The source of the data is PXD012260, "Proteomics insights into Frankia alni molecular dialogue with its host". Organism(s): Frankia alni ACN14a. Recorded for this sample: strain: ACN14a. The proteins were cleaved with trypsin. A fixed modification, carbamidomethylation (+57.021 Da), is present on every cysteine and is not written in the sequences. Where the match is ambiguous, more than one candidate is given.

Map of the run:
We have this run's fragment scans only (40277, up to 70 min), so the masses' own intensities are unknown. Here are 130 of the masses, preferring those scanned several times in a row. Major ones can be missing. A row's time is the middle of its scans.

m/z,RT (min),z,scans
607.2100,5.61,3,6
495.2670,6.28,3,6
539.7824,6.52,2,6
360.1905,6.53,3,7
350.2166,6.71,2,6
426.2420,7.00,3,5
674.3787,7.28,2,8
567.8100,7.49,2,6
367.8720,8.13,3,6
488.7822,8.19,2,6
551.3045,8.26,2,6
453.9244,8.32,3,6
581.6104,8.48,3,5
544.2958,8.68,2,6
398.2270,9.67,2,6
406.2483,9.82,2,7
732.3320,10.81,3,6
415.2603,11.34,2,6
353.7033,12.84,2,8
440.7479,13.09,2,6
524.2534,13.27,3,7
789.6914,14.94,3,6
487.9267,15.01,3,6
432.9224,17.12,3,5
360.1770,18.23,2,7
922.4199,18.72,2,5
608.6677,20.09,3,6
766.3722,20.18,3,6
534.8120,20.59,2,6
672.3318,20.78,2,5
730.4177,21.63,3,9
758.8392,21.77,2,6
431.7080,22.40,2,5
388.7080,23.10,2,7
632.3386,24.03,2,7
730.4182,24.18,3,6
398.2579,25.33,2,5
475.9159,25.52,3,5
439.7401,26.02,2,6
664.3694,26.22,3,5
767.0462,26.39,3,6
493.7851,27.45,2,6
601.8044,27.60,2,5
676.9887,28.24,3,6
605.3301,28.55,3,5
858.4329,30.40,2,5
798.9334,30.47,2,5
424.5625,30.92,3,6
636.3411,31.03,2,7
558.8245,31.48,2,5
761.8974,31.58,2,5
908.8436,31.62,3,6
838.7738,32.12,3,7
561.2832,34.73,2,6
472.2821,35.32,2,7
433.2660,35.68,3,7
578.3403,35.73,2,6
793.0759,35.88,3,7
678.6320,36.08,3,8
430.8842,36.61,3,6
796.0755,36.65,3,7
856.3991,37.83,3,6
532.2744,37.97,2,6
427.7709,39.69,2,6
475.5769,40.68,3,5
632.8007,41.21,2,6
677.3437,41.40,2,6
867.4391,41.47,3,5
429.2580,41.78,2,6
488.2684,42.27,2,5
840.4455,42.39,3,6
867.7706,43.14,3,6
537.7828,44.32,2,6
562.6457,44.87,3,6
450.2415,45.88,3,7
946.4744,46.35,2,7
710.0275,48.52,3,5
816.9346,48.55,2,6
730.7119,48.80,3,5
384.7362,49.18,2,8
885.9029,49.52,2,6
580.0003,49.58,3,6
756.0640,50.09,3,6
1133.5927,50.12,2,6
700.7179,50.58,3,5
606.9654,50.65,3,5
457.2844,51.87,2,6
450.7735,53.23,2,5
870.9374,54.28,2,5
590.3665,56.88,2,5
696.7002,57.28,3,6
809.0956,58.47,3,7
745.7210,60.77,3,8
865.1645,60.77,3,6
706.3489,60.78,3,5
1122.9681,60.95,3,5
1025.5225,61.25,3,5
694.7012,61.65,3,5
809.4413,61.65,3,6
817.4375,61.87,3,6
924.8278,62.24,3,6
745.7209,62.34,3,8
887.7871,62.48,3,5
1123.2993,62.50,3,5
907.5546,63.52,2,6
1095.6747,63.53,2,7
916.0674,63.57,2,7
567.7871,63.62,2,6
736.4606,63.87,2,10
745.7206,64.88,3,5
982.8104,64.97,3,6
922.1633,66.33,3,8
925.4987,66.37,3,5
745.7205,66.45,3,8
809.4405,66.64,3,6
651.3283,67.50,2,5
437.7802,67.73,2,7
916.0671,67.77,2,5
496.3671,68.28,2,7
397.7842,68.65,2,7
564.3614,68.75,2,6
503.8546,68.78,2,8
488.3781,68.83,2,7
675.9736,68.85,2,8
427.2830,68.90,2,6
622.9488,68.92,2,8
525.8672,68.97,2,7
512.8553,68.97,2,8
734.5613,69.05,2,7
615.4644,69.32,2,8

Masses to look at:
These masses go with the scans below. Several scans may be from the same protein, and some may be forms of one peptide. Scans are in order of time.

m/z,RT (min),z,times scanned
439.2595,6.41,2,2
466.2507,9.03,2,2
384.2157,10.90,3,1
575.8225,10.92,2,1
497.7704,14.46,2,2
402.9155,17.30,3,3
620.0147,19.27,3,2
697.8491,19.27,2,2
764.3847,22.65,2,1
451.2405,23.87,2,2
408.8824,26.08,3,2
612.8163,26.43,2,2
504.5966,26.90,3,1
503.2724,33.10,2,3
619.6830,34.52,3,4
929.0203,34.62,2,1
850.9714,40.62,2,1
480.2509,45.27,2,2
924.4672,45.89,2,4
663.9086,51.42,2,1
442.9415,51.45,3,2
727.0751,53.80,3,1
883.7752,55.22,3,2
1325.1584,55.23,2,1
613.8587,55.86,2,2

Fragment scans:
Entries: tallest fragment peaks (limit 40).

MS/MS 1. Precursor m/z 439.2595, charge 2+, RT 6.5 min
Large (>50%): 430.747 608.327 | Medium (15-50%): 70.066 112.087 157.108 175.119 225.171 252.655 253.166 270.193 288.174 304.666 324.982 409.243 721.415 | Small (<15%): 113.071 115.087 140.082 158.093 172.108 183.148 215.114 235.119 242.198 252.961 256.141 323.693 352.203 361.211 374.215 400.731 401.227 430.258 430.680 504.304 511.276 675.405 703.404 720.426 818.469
Peaks accounted for: 70.066 = imm. P; 112.087 = imm. R-NH3; 157.108 = y1-H2O; 158.093 = y1-NH3; 175.119 = y1; 215.114 = y2-NH3; 235.119 = int. PH; 242.198 = a2; 252.655 = b4²⁺; 253.166 = b2-NH3; 256.141 = y5²⁺; 270.193 = b2; 288.174 = b5²⁺; 304.666 = y6²⁺; 323.693 = b6²⁺; 352.203 = b7²⁺; 361.211 = y7²⁺; 374.215 = y4; 430.258 = precursor-H2O²⁺; 430.747 = precursor-NH3²⁺; 504.304 = b4; 511.276 = y5; 608.327 = y6; 675.405 = a7; 703.404 = b7; 721.415 = y7
Hits:
1) RLPHAAGR (firm, 99%)
From: Phosphoglycerate kinase (pgk, Q0RH06)

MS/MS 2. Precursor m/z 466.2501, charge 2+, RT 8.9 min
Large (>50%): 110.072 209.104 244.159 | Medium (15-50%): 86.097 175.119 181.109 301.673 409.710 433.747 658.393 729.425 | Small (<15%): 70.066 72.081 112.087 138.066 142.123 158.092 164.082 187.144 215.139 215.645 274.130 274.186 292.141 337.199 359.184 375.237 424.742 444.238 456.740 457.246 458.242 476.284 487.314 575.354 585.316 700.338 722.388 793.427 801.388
Peaks accounted for: 72.081 = imm. V; 86.097 = imm. L/I; 112.087 = imm. R-NH3; 158.092 = y1-NH3; 175.119 = y1; 187.144 = a2; 215.139 = b2; 244.159 = y4²⁺; 274.186 = y2; 301.673 = y5²⁺; 359.184 = y6²⁺; 409.710 = y7²⁺; 457.246 = precursor-H2O²⁺; 487.314 = y4; 585.316 = y5-NH3; 700.338 = y6-NH3; 801.388 = y7-NH3
Hits:
1) ITDDGRVR (firm, 99%)
From: Phosphoglycerate kinase (pgk, Q0RH06)

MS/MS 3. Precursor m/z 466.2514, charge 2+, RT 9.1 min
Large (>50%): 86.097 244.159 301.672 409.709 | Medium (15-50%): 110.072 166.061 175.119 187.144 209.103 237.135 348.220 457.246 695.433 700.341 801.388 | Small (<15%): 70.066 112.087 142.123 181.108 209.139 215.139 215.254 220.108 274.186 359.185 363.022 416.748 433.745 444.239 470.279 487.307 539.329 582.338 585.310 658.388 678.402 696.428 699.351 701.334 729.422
Same precursor as scan 2 and at about the same time. Shared peaks include scan 2's b2, y1, y2, y4, y4²⁺, y5²⁺, y6²⁺ and y7²⁺.
Peaks accounted for: 86.097 = imm. L/I; 112.087 = imm. R-NH3; 175.119 = y1; 187.144 = a2; 215.139 = b2; 244.159 = y4²⁺; 274.186 = y2; 301.672 = y5²⁺; 359.185 = y6²⁺; 409.709 = y7²⁺; 457.246 = precursor-H2O²⁺; 470.279 = y4-NH3; 487.307 = y4; 585.310 = y5-NH3; 699.351 = y6-H2O; 700.341 = y6-NH3; 801.388 = y7-NH3
Hits:
1) ITDDGRVR (firm, 99%)
From: Phosphoglycerate kinase (pgk, Q0RH06)

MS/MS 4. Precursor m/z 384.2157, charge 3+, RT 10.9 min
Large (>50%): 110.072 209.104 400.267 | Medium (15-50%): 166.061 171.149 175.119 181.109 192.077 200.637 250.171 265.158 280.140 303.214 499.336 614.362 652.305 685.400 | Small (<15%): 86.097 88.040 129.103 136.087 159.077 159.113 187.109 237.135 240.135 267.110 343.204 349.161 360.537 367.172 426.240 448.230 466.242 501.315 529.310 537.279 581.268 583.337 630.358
Peaks accounted for: 88.040 = imm. D; 110.072 = imm. H; 159.077 = int. AS; 159.113 = int. SV-CO; 175.119 = y1; 181.109 = a2; 187.109 = int. SV; 200.637 = y3²⁺; 209.104 = b2; 250.171 = y4²⁺; 280.140 = b3; 303.214 = y2; 343.204 = y6²⁺; 349.161 = b4-H2O; 360.537 = y10³⁺; 367.172 = b4; 400.267 = y3; 448.230 = b5-H2O; 466.242 = b5; 499.336 = y4; 537.279 = b6; 614.362 = y5; 652.305 = b7; 685.400 = y6
Hits:
1) AHASVADVPKR (firm, 99%)
From: Phosphoglycerate kinase (pgk, Q0RH06)

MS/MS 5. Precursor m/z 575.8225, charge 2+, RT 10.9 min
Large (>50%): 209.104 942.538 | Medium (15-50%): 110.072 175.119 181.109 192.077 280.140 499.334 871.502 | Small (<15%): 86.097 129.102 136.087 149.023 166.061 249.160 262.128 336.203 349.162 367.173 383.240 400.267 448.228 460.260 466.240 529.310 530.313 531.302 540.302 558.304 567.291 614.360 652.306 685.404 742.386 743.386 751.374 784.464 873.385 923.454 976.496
Same neutral mass as scan 4, in a different charge state and at about the same time. Recurring here: scan 4's b4, b5, b7, y1, y3, y4, y5 and y6.
Peaks accounted for: 110.072 = imm. H; 175.119 = y1; 181.109 = a2; 209.104 = b2; 262.128 = b3-H2O; 280.140 = b3; 349.162 = b4-H2O; 367.173 = b4; 383.240 = y3-NH3; 400.267 = y3; 448.228 = b5-H2O; 466.240 = b5; 499.334 = y4; 540.302 = y10²⁺; 614.360 = y5; 652.306 = b7; 685.404 = y6; 751.374 = b8; 784.464 = y7; 871.502 = y8; 942.538 = y9
Hits:
1) AHASVADVPKR (firm, 99%)
From: Phosphoglycerate kinase (pgk, Q0RH06)

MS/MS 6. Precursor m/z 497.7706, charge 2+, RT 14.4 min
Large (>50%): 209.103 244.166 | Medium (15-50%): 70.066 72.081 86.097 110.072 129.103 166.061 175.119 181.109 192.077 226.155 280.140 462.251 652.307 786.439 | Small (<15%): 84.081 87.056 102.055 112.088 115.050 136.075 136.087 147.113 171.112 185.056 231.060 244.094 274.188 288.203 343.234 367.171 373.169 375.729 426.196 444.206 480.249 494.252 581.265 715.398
Compared with scan 4, the neutral mass is about 156.10 Da lighter. Shared peaks include scan 4's b2, b3, b4 and b7. Moved by the same mass: scan 4's y2 to 147.113 (y1 here), y3 to 244.166 (y2 here), y4 to 343.234 (y3 here).
Peaks accounted for: 70.066 = imm. P; 72.081 = imm. V; 84.081 = imm. K-NH3; 110.072 = imm. H; 129.103 = y1-H2O; 147.113 = y1; 171.112 = int. VA; 181.109 = a2; 209.103 = b2; 226.155 = y2-H2O; 244.166 = y2; 280.140 = b3; 343.234 = y3; 367.171 = b4; 373.169 = int. SVAD; 462.251 = y9²⁺; 652.307 = b7; 715.398 = y7; 786.439 = y8
Hits:
1) AHASVADVPK (firm, 99%)
From: Phosphoglycerate kinase (pgk, Q0RH06)

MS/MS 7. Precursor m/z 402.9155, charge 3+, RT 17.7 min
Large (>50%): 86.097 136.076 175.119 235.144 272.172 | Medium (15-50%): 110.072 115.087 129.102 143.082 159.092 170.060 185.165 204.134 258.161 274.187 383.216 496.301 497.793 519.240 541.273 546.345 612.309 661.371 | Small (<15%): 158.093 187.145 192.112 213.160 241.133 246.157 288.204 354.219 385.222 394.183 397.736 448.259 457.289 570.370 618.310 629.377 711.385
Peaks accounted for: 86.097 = imm. L/I; 110.072 = imm. H; 129.102 = y1-H2O; 185.165 = a2; 213.160 = b2; 354.219 = y6²⁺; 397.736 = y7²⁺; 448.259 = y8²⁺; 457.289 = y4; 497.793 = y9²⁺; 570.370 = y5
Hits:
1) VIVTSHLGRPK (firm, 99%)
From: Phosphoglycerate kinase (pgk, Q0RH06)
Further peaks fit a co-eluting peptide: RPSAEAVLHAR [z=3] - 175.119 = y1; 246.157 = y2; 383.216 = y3; 496.301 = y4; 541.273 = b5; 612.309 = b6

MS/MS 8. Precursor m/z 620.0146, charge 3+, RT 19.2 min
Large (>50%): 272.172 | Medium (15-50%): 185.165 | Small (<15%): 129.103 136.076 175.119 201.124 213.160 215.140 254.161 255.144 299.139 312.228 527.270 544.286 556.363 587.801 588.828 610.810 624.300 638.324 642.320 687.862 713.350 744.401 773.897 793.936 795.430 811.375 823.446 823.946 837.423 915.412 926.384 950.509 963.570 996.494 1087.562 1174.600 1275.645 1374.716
Peaks accounted for: 175.119 = y1; 185.165 = a2; 201.124 = int. VT; 213.160 = b2; 254.161 = y2-H2O; 255.144 = y2-NH3; 272.172 = y2; 312.228 = b3; 624.300 = int. PKGEPD; 793.936 = b15²⁺; 823.446 = y15²⁺; 823.946 = y15²⁺ M+1; 963.570 = b9
Hits:
1) VIVTSHLGRPKGEPDPR (good, 90%)
From: Phosphoglycerate kinase (pgk, Q0RH06)

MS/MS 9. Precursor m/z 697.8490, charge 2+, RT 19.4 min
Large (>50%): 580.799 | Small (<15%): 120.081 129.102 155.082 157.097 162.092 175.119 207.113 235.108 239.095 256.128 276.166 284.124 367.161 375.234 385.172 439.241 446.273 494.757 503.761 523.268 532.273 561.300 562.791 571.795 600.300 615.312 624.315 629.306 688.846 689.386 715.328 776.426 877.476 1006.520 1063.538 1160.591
Peaks accounted for: 120.081 = imm. F; 155.082 = int. PG; 175.119 = y1; 207.113 = a2; 235.108 = b2; 276.166 = y2; 284.124 = int. PGE; 375.234 = y3; 385.172 = int. PGET; 439.241 = y8²⁺; 446.273 = y4; 494.757 = y9-H2O²⁺; 503.761 = y9²⁺; 523.268 = y10-H2O²⁺; 532.273 = y10²⁺; 561.300 = y5; 571.795 = y11-H2O²⁺; 580.799 = y11²⁺; 600.300 = int. PGETSK; 615.312 = y12-H2O²⁺; 624.315 = y12²⁺; 688.846 = precursor-H2O²⁺; 776.426 = y7; 877.476 = y8; 1006.520 = y9; 1063.538 = y10; 1160.591 = y11
Hits:
1) FSPGETSKDAVTR (firm, 99%)
From: Phosphoglycerate kinase (pgk, Q0RH06)

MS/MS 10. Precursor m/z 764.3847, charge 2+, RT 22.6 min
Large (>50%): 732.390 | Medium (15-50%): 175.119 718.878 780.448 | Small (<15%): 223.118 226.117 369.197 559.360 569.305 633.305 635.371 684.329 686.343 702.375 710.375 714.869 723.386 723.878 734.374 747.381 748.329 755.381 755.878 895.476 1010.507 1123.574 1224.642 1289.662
Peaks accounted for: 175.119 = y1; 369.197 = y3; 569.305 = b5-CH4SO; 633.305 = b5; 684.329 = b6-CH4SO; 732.390 = precursor-CH4SO²⁺; 748.329 = b6; 755.381 = precursor-H2O²⁺; 755.878 = precursor-NH3²⁺; 780.448 = y7; 895.476 = y8; 1010.507 = y9; 1123.574 = y10; 1224.642 = y11; 1289.662 = b12-CH4SO
Hits:
1) M[Oxidation]RTIDDLQVAGHR (good, 90%)
From: Phosphoglycerate kinase (pgk, Q0RH06)

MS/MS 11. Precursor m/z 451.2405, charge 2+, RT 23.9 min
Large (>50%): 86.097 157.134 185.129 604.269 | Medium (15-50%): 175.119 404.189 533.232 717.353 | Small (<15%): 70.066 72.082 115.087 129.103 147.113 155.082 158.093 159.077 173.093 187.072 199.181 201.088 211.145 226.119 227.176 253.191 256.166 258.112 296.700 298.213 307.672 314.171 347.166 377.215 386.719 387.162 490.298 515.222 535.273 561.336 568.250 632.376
Peaks accounted for: 86.097 = imm. L/I; 157.134 = a2; 158.093 = y1-NH3; 159.077 = int. EG-CO; 173.093 = int. AE-CO; 175.119 = y1; 185.129 = b2; 187.072 = int. EG; 199.181 = int. LL-CO; 201.088 = int. AE; 227.176 = int. LL; 258.112 = y5-H2O²⁺; 298.213 = b3; 314.171 = int. LAE; 347.166 = y3; 387.162 = y4-NH3; 404.189 = y4; 515.222 = y5-H2O; 533.232 = y5; 604.269 = y6; 717.353 = y7
Hits:
1) ALLAEGGDR (firm, 99%)
From: Phosphoglycerate kinase (pgk, Q0RH06)

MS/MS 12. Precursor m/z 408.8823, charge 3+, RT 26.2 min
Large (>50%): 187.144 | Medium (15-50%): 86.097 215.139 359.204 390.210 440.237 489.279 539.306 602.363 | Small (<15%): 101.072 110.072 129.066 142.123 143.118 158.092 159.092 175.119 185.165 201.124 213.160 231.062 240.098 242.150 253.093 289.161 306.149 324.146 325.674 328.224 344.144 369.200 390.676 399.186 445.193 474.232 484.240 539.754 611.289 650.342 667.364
Compared with scan 10, the neutral mass is about 303.13 Da lighter. The peaks in common include scan 10's y1 and y3. Shifted by that mass: that scan's b6 to 445.193 (b4 here).
Peaks accounted for: 86.097 = imm. L/I; 101.072 = imm. Q; 110.072 = imm. H; 129.066 = int. AG; 158.092 = y1-NH3; 175.119 = y1; 187.144 = a2; 215.139 = b2; 231.062 = int. DD; 242.150 = int. LQ; 325.674 = y6-NH3²⁺; 344.144 = int. IDD; 369.200 = y3; 440.237 = y4; 445.193 = b4; 539.306 = y5; 650.342 = y6-NH3; 667.364 = y6
Hits:
1) TIDDLQVAGHR (firm, 99%)
From: Phosphoglycerate kinase (pgk, Q0RH06)

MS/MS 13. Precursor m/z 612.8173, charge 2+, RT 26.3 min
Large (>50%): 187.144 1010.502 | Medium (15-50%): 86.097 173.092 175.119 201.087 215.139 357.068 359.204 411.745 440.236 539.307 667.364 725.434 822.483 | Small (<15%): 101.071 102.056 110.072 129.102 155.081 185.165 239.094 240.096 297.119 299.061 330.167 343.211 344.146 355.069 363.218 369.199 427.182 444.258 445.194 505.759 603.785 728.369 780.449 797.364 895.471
The same neutral mass as scan 12, at another charge and at about the same time. Recurring here: that scan's b2, b4, y1, y3, y4, y5 and y6.
Peaks accounted for: 86.097 = imm. L/I; 101.071 = imm. Q; 110.072 = imm. H; 175.119 = y1; 187.144 = a2; 215.139 = b2; 330.167 = b3; 344.146 = int. IDD; 369.199 = y3; 427.182 = b4-H2O; 440.236 = y4; 445.194 = b4; 505.759 = y9²⁺; 539.307 = y5; 667.364 = y6; 780.449 = y7; 895.471 = y8; 1010.502 = y9
Hits:
1) TIDDLQVAGHR (good, 90%)
From: Phosphoglycerate kinase (pgk, Q0RH06)
Further peaks fit a co-eluting peptide: AESDPPALTPAR [z=2] - 201.087 = b2; 343.211 = y3; 444.258 = y4; 725.434 = y7; 822.483 = y8

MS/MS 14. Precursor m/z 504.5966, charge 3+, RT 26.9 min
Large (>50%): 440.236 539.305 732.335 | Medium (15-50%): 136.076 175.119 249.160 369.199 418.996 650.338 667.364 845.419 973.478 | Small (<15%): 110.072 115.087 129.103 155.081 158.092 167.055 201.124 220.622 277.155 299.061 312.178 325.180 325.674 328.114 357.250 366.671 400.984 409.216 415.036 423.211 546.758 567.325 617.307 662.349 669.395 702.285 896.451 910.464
Against scan 10, the neutral mass is about 15.99 Da lighter. The peaks in common include that scan's y1 and y3. Shifted by that mass: scan 10's b5 to 617.307, b6 to 732.335.
Peaks accounted for: 110.072 = imm. H; 158.092 = y1-NH3; 175.119 = y1; 220.622 = y4²⁺; 312.178 = y2; 325.674 = y6-NH3²⁺; 366.671 = b6²⁺; 369.199 = y3; 423.211 = b7²⁺; 440.236 = y4; 539.305 = y5; 617.307 = b5; 650.338 = y6-NH3; 667.364 = y6; 732.335 = b6; 845.419 = b7; 973.478 = b8
Hits:
1) MRTIDDLQVAGHR (firm, 99%)
From: Phosphoglycerate kinase (pgk, Q0RH06)

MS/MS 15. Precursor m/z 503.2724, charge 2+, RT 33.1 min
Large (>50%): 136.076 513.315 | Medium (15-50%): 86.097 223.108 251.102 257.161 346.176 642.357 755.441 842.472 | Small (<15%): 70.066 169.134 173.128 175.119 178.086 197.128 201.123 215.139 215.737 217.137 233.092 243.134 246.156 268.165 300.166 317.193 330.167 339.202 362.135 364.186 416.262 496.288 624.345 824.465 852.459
Peaks accounted for: 70.066 = imm. P; 86.097 = imm. L/I; 136.076 = imm. Y; 169.134 = int. PV-CO; 173.128 = int. SL-CO; 175.119 = y1; 197.128 = int. PV; 201.123 = int. SL; 215.139 = int. LE-CO; 223.108 = a2; 233.092 = b2-H2O; 243.134 = int. LE; 246.156 = y2; 251.102 = b2; 257.161 = y5²⁺; 268.165 = int. PVA; 300.166 = y3-NH3; 317.193 = y3; 330.167 = int. SLE; 339.202 = int. PVAA; 346.176 = b3-H2O; 364.186 = b3; 416.262 = y4; 496.288 = y5-NH3; 513.315 = y5; 624.345 = y6-H2O; 642.357 = y6; 755.441 = y7; 824.465 = y8-H2O; 842.472 = y8
Hits:
1) YSLEPVAAR (firm, 99%)
From: Phosphoglycerate kinase (pgk, Q0RH06)

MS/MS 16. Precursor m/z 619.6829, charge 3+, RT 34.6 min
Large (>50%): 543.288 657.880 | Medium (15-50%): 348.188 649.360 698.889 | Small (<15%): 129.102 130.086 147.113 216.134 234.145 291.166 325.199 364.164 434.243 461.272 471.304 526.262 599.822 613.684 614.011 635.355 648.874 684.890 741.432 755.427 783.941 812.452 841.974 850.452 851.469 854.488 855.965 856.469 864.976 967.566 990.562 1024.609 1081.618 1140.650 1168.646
Peaks accounted for: 129.102 = y1-H2O; 130.086 = y1-NH3; 147.113 = y1; 216.134 = y2-H2O; 234.145 = y2; 291.166 = y3; 325.199 = int. PAR; 348.188 = y4; 434.243 = b8²⁺; 461.272 = y5; 526.262 = b5-NH3; 543.288 = b5; 599.822 = b11²⁺; 613.684 = precursor-H2O³⁺; 614.011 = precursor-NH3³⁺; 648.874 = y13-H2O²⁺; 649.360 = b12²⁺; 657.880 = y13²⁺; 698.889 = b13²⁺; 755.427 = b14²⁺; 783.941 = b15²⁺; 812.452 = b16²⁺; 850.452 = b8-NH3; 855.965 = b17²⁺; 856.469 = b17²⁺ M+1; 990.562 = y10
Hits:
1) RLSADPARPYAVVLGGSK (firm, 99%)
From: Phosphoglycerate kinase (pgk, Q0RH06)

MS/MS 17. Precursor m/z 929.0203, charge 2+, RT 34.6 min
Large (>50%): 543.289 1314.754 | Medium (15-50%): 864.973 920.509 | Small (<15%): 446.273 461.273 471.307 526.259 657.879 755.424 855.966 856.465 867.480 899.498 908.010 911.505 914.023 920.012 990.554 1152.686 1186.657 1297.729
Same neutral mass as scan 16, at another charge and at about the same time. The peaks in common include that scan's b5, b14²⁺, b17²⁺, y5, y10 and y13²⁺.
Peaks accounted for: 461.273 = y5; 526.259 = b5-NH3; 543.289 = b5; 657.879 = y13²⁺; 755.424 = b14²⁺; 855.966 = b17²⁺; 856.465 = b17²⁺ M+1; 867.480 = b8; 920.012 = precursor-H2O²⁺; 920.509 = precursor-NH3²⁺; 990.554 = y10; 1297.729 = y13-NH3; 1314.754 = y13
Hits:
1) RLSADPARPYAVVLGGSK (good, 90%)
From: Phosphoglycerate kinase (pgk, Q0RH06)

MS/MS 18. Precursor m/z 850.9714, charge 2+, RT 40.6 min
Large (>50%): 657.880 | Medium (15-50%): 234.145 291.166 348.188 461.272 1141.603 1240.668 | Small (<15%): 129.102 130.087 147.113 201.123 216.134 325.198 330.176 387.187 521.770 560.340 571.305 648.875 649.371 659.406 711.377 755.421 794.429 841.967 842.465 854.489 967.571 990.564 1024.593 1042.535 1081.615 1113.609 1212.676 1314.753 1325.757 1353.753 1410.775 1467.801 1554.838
Against scan 17, the neutral mass is about 156.10 Da lighter. Recurring here: that scan's y5, y10, y13 and y13²⁺. Moved by the same mass: that scan's b5 to 387.187 (b4 here), b8 to 711.377 (b7 here).
Peaks accounted for: 129.102 = y1-H2O; 130.087 = y1-NH3; 147.113 = y1; 201.123 = b2; 216.134 = y2-H2O; 234.145 = y2; 291.166 = y3; 325.198 = int. PAR; 330.176 = y4-H2O; 348.188 = y4; 387.187 = b4; 461.272 = y5; 521.770 = b10²⁺; 560.340 = y6; 571.305 = b11²⁺; 648.875 = y13-H2O²⁺; 649.371 = y13-NH3²⁺; 657.880 = y13²⁺; 659.406 = y7; 711.377 = b7; 794.429 = y16²⁺; 841.967 = precursor-H2O²⁺; 842.465 = precursor-NH3²⁺; 990.564 = y10; 1042.535 = b10; 1113.609 = a11; 1141.603 = b11; 1212.676 = a12; 1240.668 = b12; 1314.753 = y13; 1325.757 = a13; 1353.753 = b13; 1410.775 = b14; 1467.801 = b15; 1554.838 = b16
Hits:
1) LSADPARPYAVVLGGSK (firm, 99%)
From: Phosphoglycerate kinase (pgk, Q0RH06)

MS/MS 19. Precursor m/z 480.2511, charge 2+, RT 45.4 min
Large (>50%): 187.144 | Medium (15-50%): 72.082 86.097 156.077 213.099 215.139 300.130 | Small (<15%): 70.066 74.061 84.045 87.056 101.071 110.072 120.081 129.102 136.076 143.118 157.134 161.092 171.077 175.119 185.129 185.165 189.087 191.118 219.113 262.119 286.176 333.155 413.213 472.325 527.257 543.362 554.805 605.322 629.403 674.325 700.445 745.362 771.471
Peaks accounted for: 72.082 = imm. V; 129.102 = a2; 175.119 = y1
Hits:
1) VGGGDSAAAVR (speculative, 35%)
From: Phosphoglycerate kinase (pgk, Q0RH06), if the peptide is right

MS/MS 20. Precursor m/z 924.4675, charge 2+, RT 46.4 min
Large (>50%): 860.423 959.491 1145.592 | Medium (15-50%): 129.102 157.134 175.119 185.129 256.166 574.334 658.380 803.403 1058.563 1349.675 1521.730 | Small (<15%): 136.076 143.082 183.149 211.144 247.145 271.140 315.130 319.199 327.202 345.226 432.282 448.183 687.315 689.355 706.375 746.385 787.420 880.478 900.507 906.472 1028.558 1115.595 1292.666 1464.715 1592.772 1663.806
Peaks accounted for: 143.082 = int. AA; 157.134 = a2; 175.119 = y1; 185.129 = b2; 256.166 = b3; 271.140 = int. VGGG; 315.130 = int. AAGD; 327.202 = b4; 345.226 = y3; 574.334 = y6; 689.355 = y7; 746.385 = y8; 803.403 = y9; 860.423 = y10; 959.491 = y11; 1058.563 = y12; 1145.592 = y13; 1292.666 = y14; 1349.675 = y15; 1464.715 = y16; 1521.730 = y17; 1592.772 = y18; 1663.806 = y19
Hits:
1) AIAAGDGFSVVGGGDSAAAVR (firm, 99%)
From: Phosphoglycerate kinase (pgk, Q0RH06)
Further peaks fit a co-eluting peptide: KVYSLDDKSEYGTGLSGALEPELTAK [z=3] - 319.199 = y3; 432.282 = y4; 658.380 = y6; 706.375 = b6; 787.420 = y7; 900.507 = y8; 1028.558 = y10; 1115.595 = y11

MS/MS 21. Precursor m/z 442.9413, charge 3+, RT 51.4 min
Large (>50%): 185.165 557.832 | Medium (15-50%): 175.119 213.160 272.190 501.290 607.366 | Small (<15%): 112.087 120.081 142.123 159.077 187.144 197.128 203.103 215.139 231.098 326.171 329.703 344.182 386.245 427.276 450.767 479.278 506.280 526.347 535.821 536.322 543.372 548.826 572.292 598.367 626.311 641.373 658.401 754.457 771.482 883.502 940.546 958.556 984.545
Peaks accounted for: 112.087 = imm. R-NH3; 175.119 = y1; 185.165 = a2; 187.144 = int. LT-CO; 197.128 = int. LT-H2O; 203.103 = int. TE-CO; 213.160 = b2; 215.139 = int. LT; 231.098 = int. TE; 272.190 = y4²⁺; 326.171 = int. LTE-H2O; 329.703 = y5²⁺; 344.182 = int. LTE; 386.245 = y6²⁺; 427.276 = y3-NH3; 450.767 = y7²⁺; 501.290 = y8²⁺; 526.347 = y4-NH3; 543.372 = y4; 548.826 = y9-H2O²⁺; 557.832 = y9²⁺; 598.367 = y10-H2O²⁺; 607.366 = y10²⁺; 641.373 = y5-NH3; 658.401 = y5; 754.457 = y6-NH3; 771.482 = y6; 984.545 = y8-NH3
Hits:
1) LVLTELDVLRR (firm, 99%)
From: Phosphoglycerate kinase (pgk, Q0RH06)

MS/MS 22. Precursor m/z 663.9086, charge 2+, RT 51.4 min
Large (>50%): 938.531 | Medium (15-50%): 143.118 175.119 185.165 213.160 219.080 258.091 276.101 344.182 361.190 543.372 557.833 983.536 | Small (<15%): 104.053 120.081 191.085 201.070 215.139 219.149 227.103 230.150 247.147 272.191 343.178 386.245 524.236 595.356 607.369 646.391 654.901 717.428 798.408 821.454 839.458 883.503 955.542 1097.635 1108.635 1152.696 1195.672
Same neutral mass as scan 21, at another charge and at about the same time. Recurring here: that scan's b2, y1, y4, y6²⁺, y9²⁺ and y10²⁺.
Peaks accounted for: 175.119 = y1; 185.165 = a2; 213.160 = b2; 344.182 = int. LTE; 386.245 = y6²⁺; 543.372 = y4; 557.833 = y9²⁺; 607.369 = y10²⁺; 654.901 = precursor-H2O²⁺; 1097.635 = y9-NH3; 1152.696 = b10
Hits:
1) LVLTELDVLRR (firm, 99%)
From: Phosphoglycerate kinase (pgk, Q0RH06)

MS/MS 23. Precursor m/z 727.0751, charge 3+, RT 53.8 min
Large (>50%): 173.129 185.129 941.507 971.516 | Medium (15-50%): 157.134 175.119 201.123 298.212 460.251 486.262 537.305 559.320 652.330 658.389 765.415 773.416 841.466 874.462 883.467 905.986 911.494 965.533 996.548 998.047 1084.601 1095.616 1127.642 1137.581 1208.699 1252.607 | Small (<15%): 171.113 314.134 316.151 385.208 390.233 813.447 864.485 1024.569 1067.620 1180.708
Relative to scan 11, this peptide measures about 1277.74 Da heavier. The peaks in common include that scan's b2, b3 and y1.
Peaks accounted for: 157.134 = a2; 171.113 = int. VA; 175.119 = y1; 185.129 = b2; 298.212 = b3; 314.134 = int. PTD; 316.151 = int. TDV; 385.208 = int. VVAD; 460.251 = y4; 486.262 = y9²⁺; 537.305 = b6-H2O; 559.320 = y5; 658.389 = y6; 773.416 = y7; 841.466 = y16²⁺; 874.462 = y8; 883.467 = b9; 905.986 = y17²⁺; 941.507 = y18²⁺; 971.516 = y9; 996.548 = b10; 998.047 = y19²⁺; 1067.620 = a11; 1084.601 = y10; 1095.616 = b11; 1180.708 = a12; 1208.699 = b12
Hits:
1) ALLAEGGDRIVLPTDVVVADR (firm, 99%)
From: Phosphoglycerate kinase (pgk, Q0RH06)

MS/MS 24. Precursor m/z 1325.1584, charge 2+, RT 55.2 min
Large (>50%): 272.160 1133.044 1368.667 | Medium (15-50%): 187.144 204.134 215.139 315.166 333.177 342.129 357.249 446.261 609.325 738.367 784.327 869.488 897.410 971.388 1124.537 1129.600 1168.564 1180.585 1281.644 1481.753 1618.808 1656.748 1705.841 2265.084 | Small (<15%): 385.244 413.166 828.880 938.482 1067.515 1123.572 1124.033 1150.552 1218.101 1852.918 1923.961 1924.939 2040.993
Peaks accounted for: 187.144 = a2; 204.134 = y2; 215.139 = b2; 272.160 = b3; 315.166 = y3-H2O; 333.177 = y3; 342.129 = int. PED; 357.249 = a4; 385.244 = b4; 413.166 = int. PEDA; 446.261 = y4; 609.325 = y5; 738.367 = y6; 938.482 = y8; 1123.572 = y11; 1124.033 = y22-H2O²⁺; 1124.537 = y22-NH3²⁺; 1133.044 = y22²⁺; 1150.552 = b11-H2O; 1168.564 = b11; 1180.585 = y12; 1218.101 = y24²⁺; 1281.644 = b12; 1368.667 = b13; 1481.753 = y15; 1618.808 = y16; 1705.841 = y17; 1852.918 = y18; 1923.961 = y19; 2040.993 = b21; 2265.084 = y22
Hits:
1) TLGIPEDAFSHISTGGGASLEYLEGK (firm, 99%)
From: Phosphoglycerate kinase (pgk, Q0RH06)

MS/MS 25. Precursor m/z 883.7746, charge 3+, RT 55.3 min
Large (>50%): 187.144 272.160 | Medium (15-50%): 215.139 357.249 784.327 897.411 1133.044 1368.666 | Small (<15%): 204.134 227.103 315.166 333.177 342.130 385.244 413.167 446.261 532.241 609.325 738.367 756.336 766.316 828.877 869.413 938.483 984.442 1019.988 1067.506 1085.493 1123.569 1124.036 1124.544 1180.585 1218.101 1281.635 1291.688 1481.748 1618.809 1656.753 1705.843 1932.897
Same neutral mass as scan 24, at another charge and at about the same time. Shared peaks include scan 24's y8, y11, y12, y15, y16, y17, y22²⁺ and y24²⁺.
Peaks accounted for: 187.144 = a2; 204.134 = y2; 215.139 = b2; 227.103 = int. PE; 272.160 = b3; 315.166 = y3-H2O; 333.177 = y3; 342.130 = int. PED; 357.249 = a4; 385.244 = b4; 413.167 = int. PEDA; 446.261 = y4; 609.325 = y5; 738.367 = y6; 938.483 = y8; 1019.988 = y20²⁺; 1123.569 = y11; 1124.036 = y22-H2O²⁺; 1124.544 = y22-H2O²⁺ M+1; 1133.044 = y22²⁺; 1180.585 = y12; 1218.101 = y24²⁺; 1481.748 = y15; 1618.809 = y16; 1705.843 = y17
Hits:
1) TLGIPEDAFSHISTGGGASLEYLEGK (firm, 99%)
From: Phosphoglycerate kinase (pgk, Q0RH06)

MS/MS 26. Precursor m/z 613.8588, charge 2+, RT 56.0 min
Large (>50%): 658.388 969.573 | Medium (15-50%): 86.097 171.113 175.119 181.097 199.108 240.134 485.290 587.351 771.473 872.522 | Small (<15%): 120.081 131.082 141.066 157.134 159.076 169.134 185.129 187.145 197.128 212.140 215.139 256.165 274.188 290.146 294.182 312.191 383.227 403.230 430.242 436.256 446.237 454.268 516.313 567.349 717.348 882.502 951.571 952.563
Peaks accounted for: 86.097 = imm. L/I; 131.082 = a2; 141.066 = b2-H2O; 157.134 = int. IA-CO; 159.076 = b2; 169.134 = int. VP-CO; 171.113 = int. PT-CO; 175.119 = y1; 181.097 = int. PT-H2O; 185.129 = int. IA; 187.145 = int. TI-CO; 197.128 = int. VP; 199.108 = int. PT; 215.139 = int. TI; 240.134 = b3-H2O; 256.165 = int. IAA; 290.146 = y2; 294.182 = int. PTI-H2O; 312.191 = int. PTI; 383.227 = int. PTIA; 403.230 = y3; 454.268 = int. PTIAA; 485.290 = y9²⁺; 516.313 = y4; 567.349 = int. PTIAAL; 587.351 = y5; 658.388 = y6; 771.473 = y7; 872.522 = y8; 951.571 = y9-H2O; 969.573 = y9
Hits:
1) ASVPTIAALLDR (firm, 99%)
From: Phosphoglycerate kinase (pgk, Q0RH06)

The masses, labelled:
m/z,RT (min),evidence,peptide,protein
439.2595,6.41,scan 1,RLPHAAGR,pgk
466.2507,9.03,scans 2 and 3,ITDDGRVR,pgk
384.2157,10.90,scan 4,AHASVADVPKR,pgk
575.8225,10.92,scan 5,AHASVADVPKR,pgk
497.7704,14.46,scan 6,AHASVADVPK,pgk
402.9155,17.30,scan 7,VIVTSHLGRPK,pgk
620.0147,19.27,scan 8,VIVTSHLGRPKGEPDPR,pgk
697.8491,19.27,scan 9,FSPGETSKDAVTR,pgk
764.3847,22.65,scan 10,M[Oxidation]RTIDDLQVAGHR,pgk
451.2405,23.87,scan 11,ALLAEGGDR,pgk
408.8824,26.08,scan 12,TIDDLQVAGHR,pgk
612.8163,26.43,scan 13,TIDDLQVAGHR,pgk
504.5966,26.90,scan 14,MRTIDDLQVAGHR,pgk
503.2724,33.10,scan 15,YSLEPVAAR,pgk
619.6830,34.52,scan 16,RLSADPARPYAVVLGGSK,pgk
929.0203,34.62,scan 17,RLSADPARPYAVVLGGSK,pgk
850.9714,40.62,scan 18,LSADPARPYAVVLGGSK,pgk
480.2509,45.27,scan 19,VGGGDSAAAVR (only a guess),"pgk, if the peptide is right"
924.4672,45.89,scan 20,AIAAGDGFSVVGGGDSAAAVR,pgk
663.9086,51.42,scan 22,LVLTELDVLRR,pgk
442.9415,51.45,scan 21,LVLTELDVLRR,pgk
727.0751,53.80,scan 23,ALLAEGGDRIVLPTDVVVADR,pgk
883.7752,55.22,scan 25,TLGIPEDAFSHISTGGGASLEYLEGK,pgk
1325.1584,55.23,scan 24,TLGIPEDAFSHISTGGGASLEYLEGK,pgk
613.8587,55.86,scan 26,ASVPTIAALLDR,pgk

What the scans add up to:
- Scans 1, 2, 3, 4, 5, 6, 7, 8, 9, 10, 11, 12, 13, 14, 15, 16, 17, 18, 20, 21, 22, 23, 24, 25 and 26: 18 peptides of Phosphoglycerate kinase (pgk, Q0RH06). These scans cover residues 1-13, 33-52, 56-81, 125-137, 162-207, 258-278 and 344-390 of its 400 residues. Scan 19 may belong here too.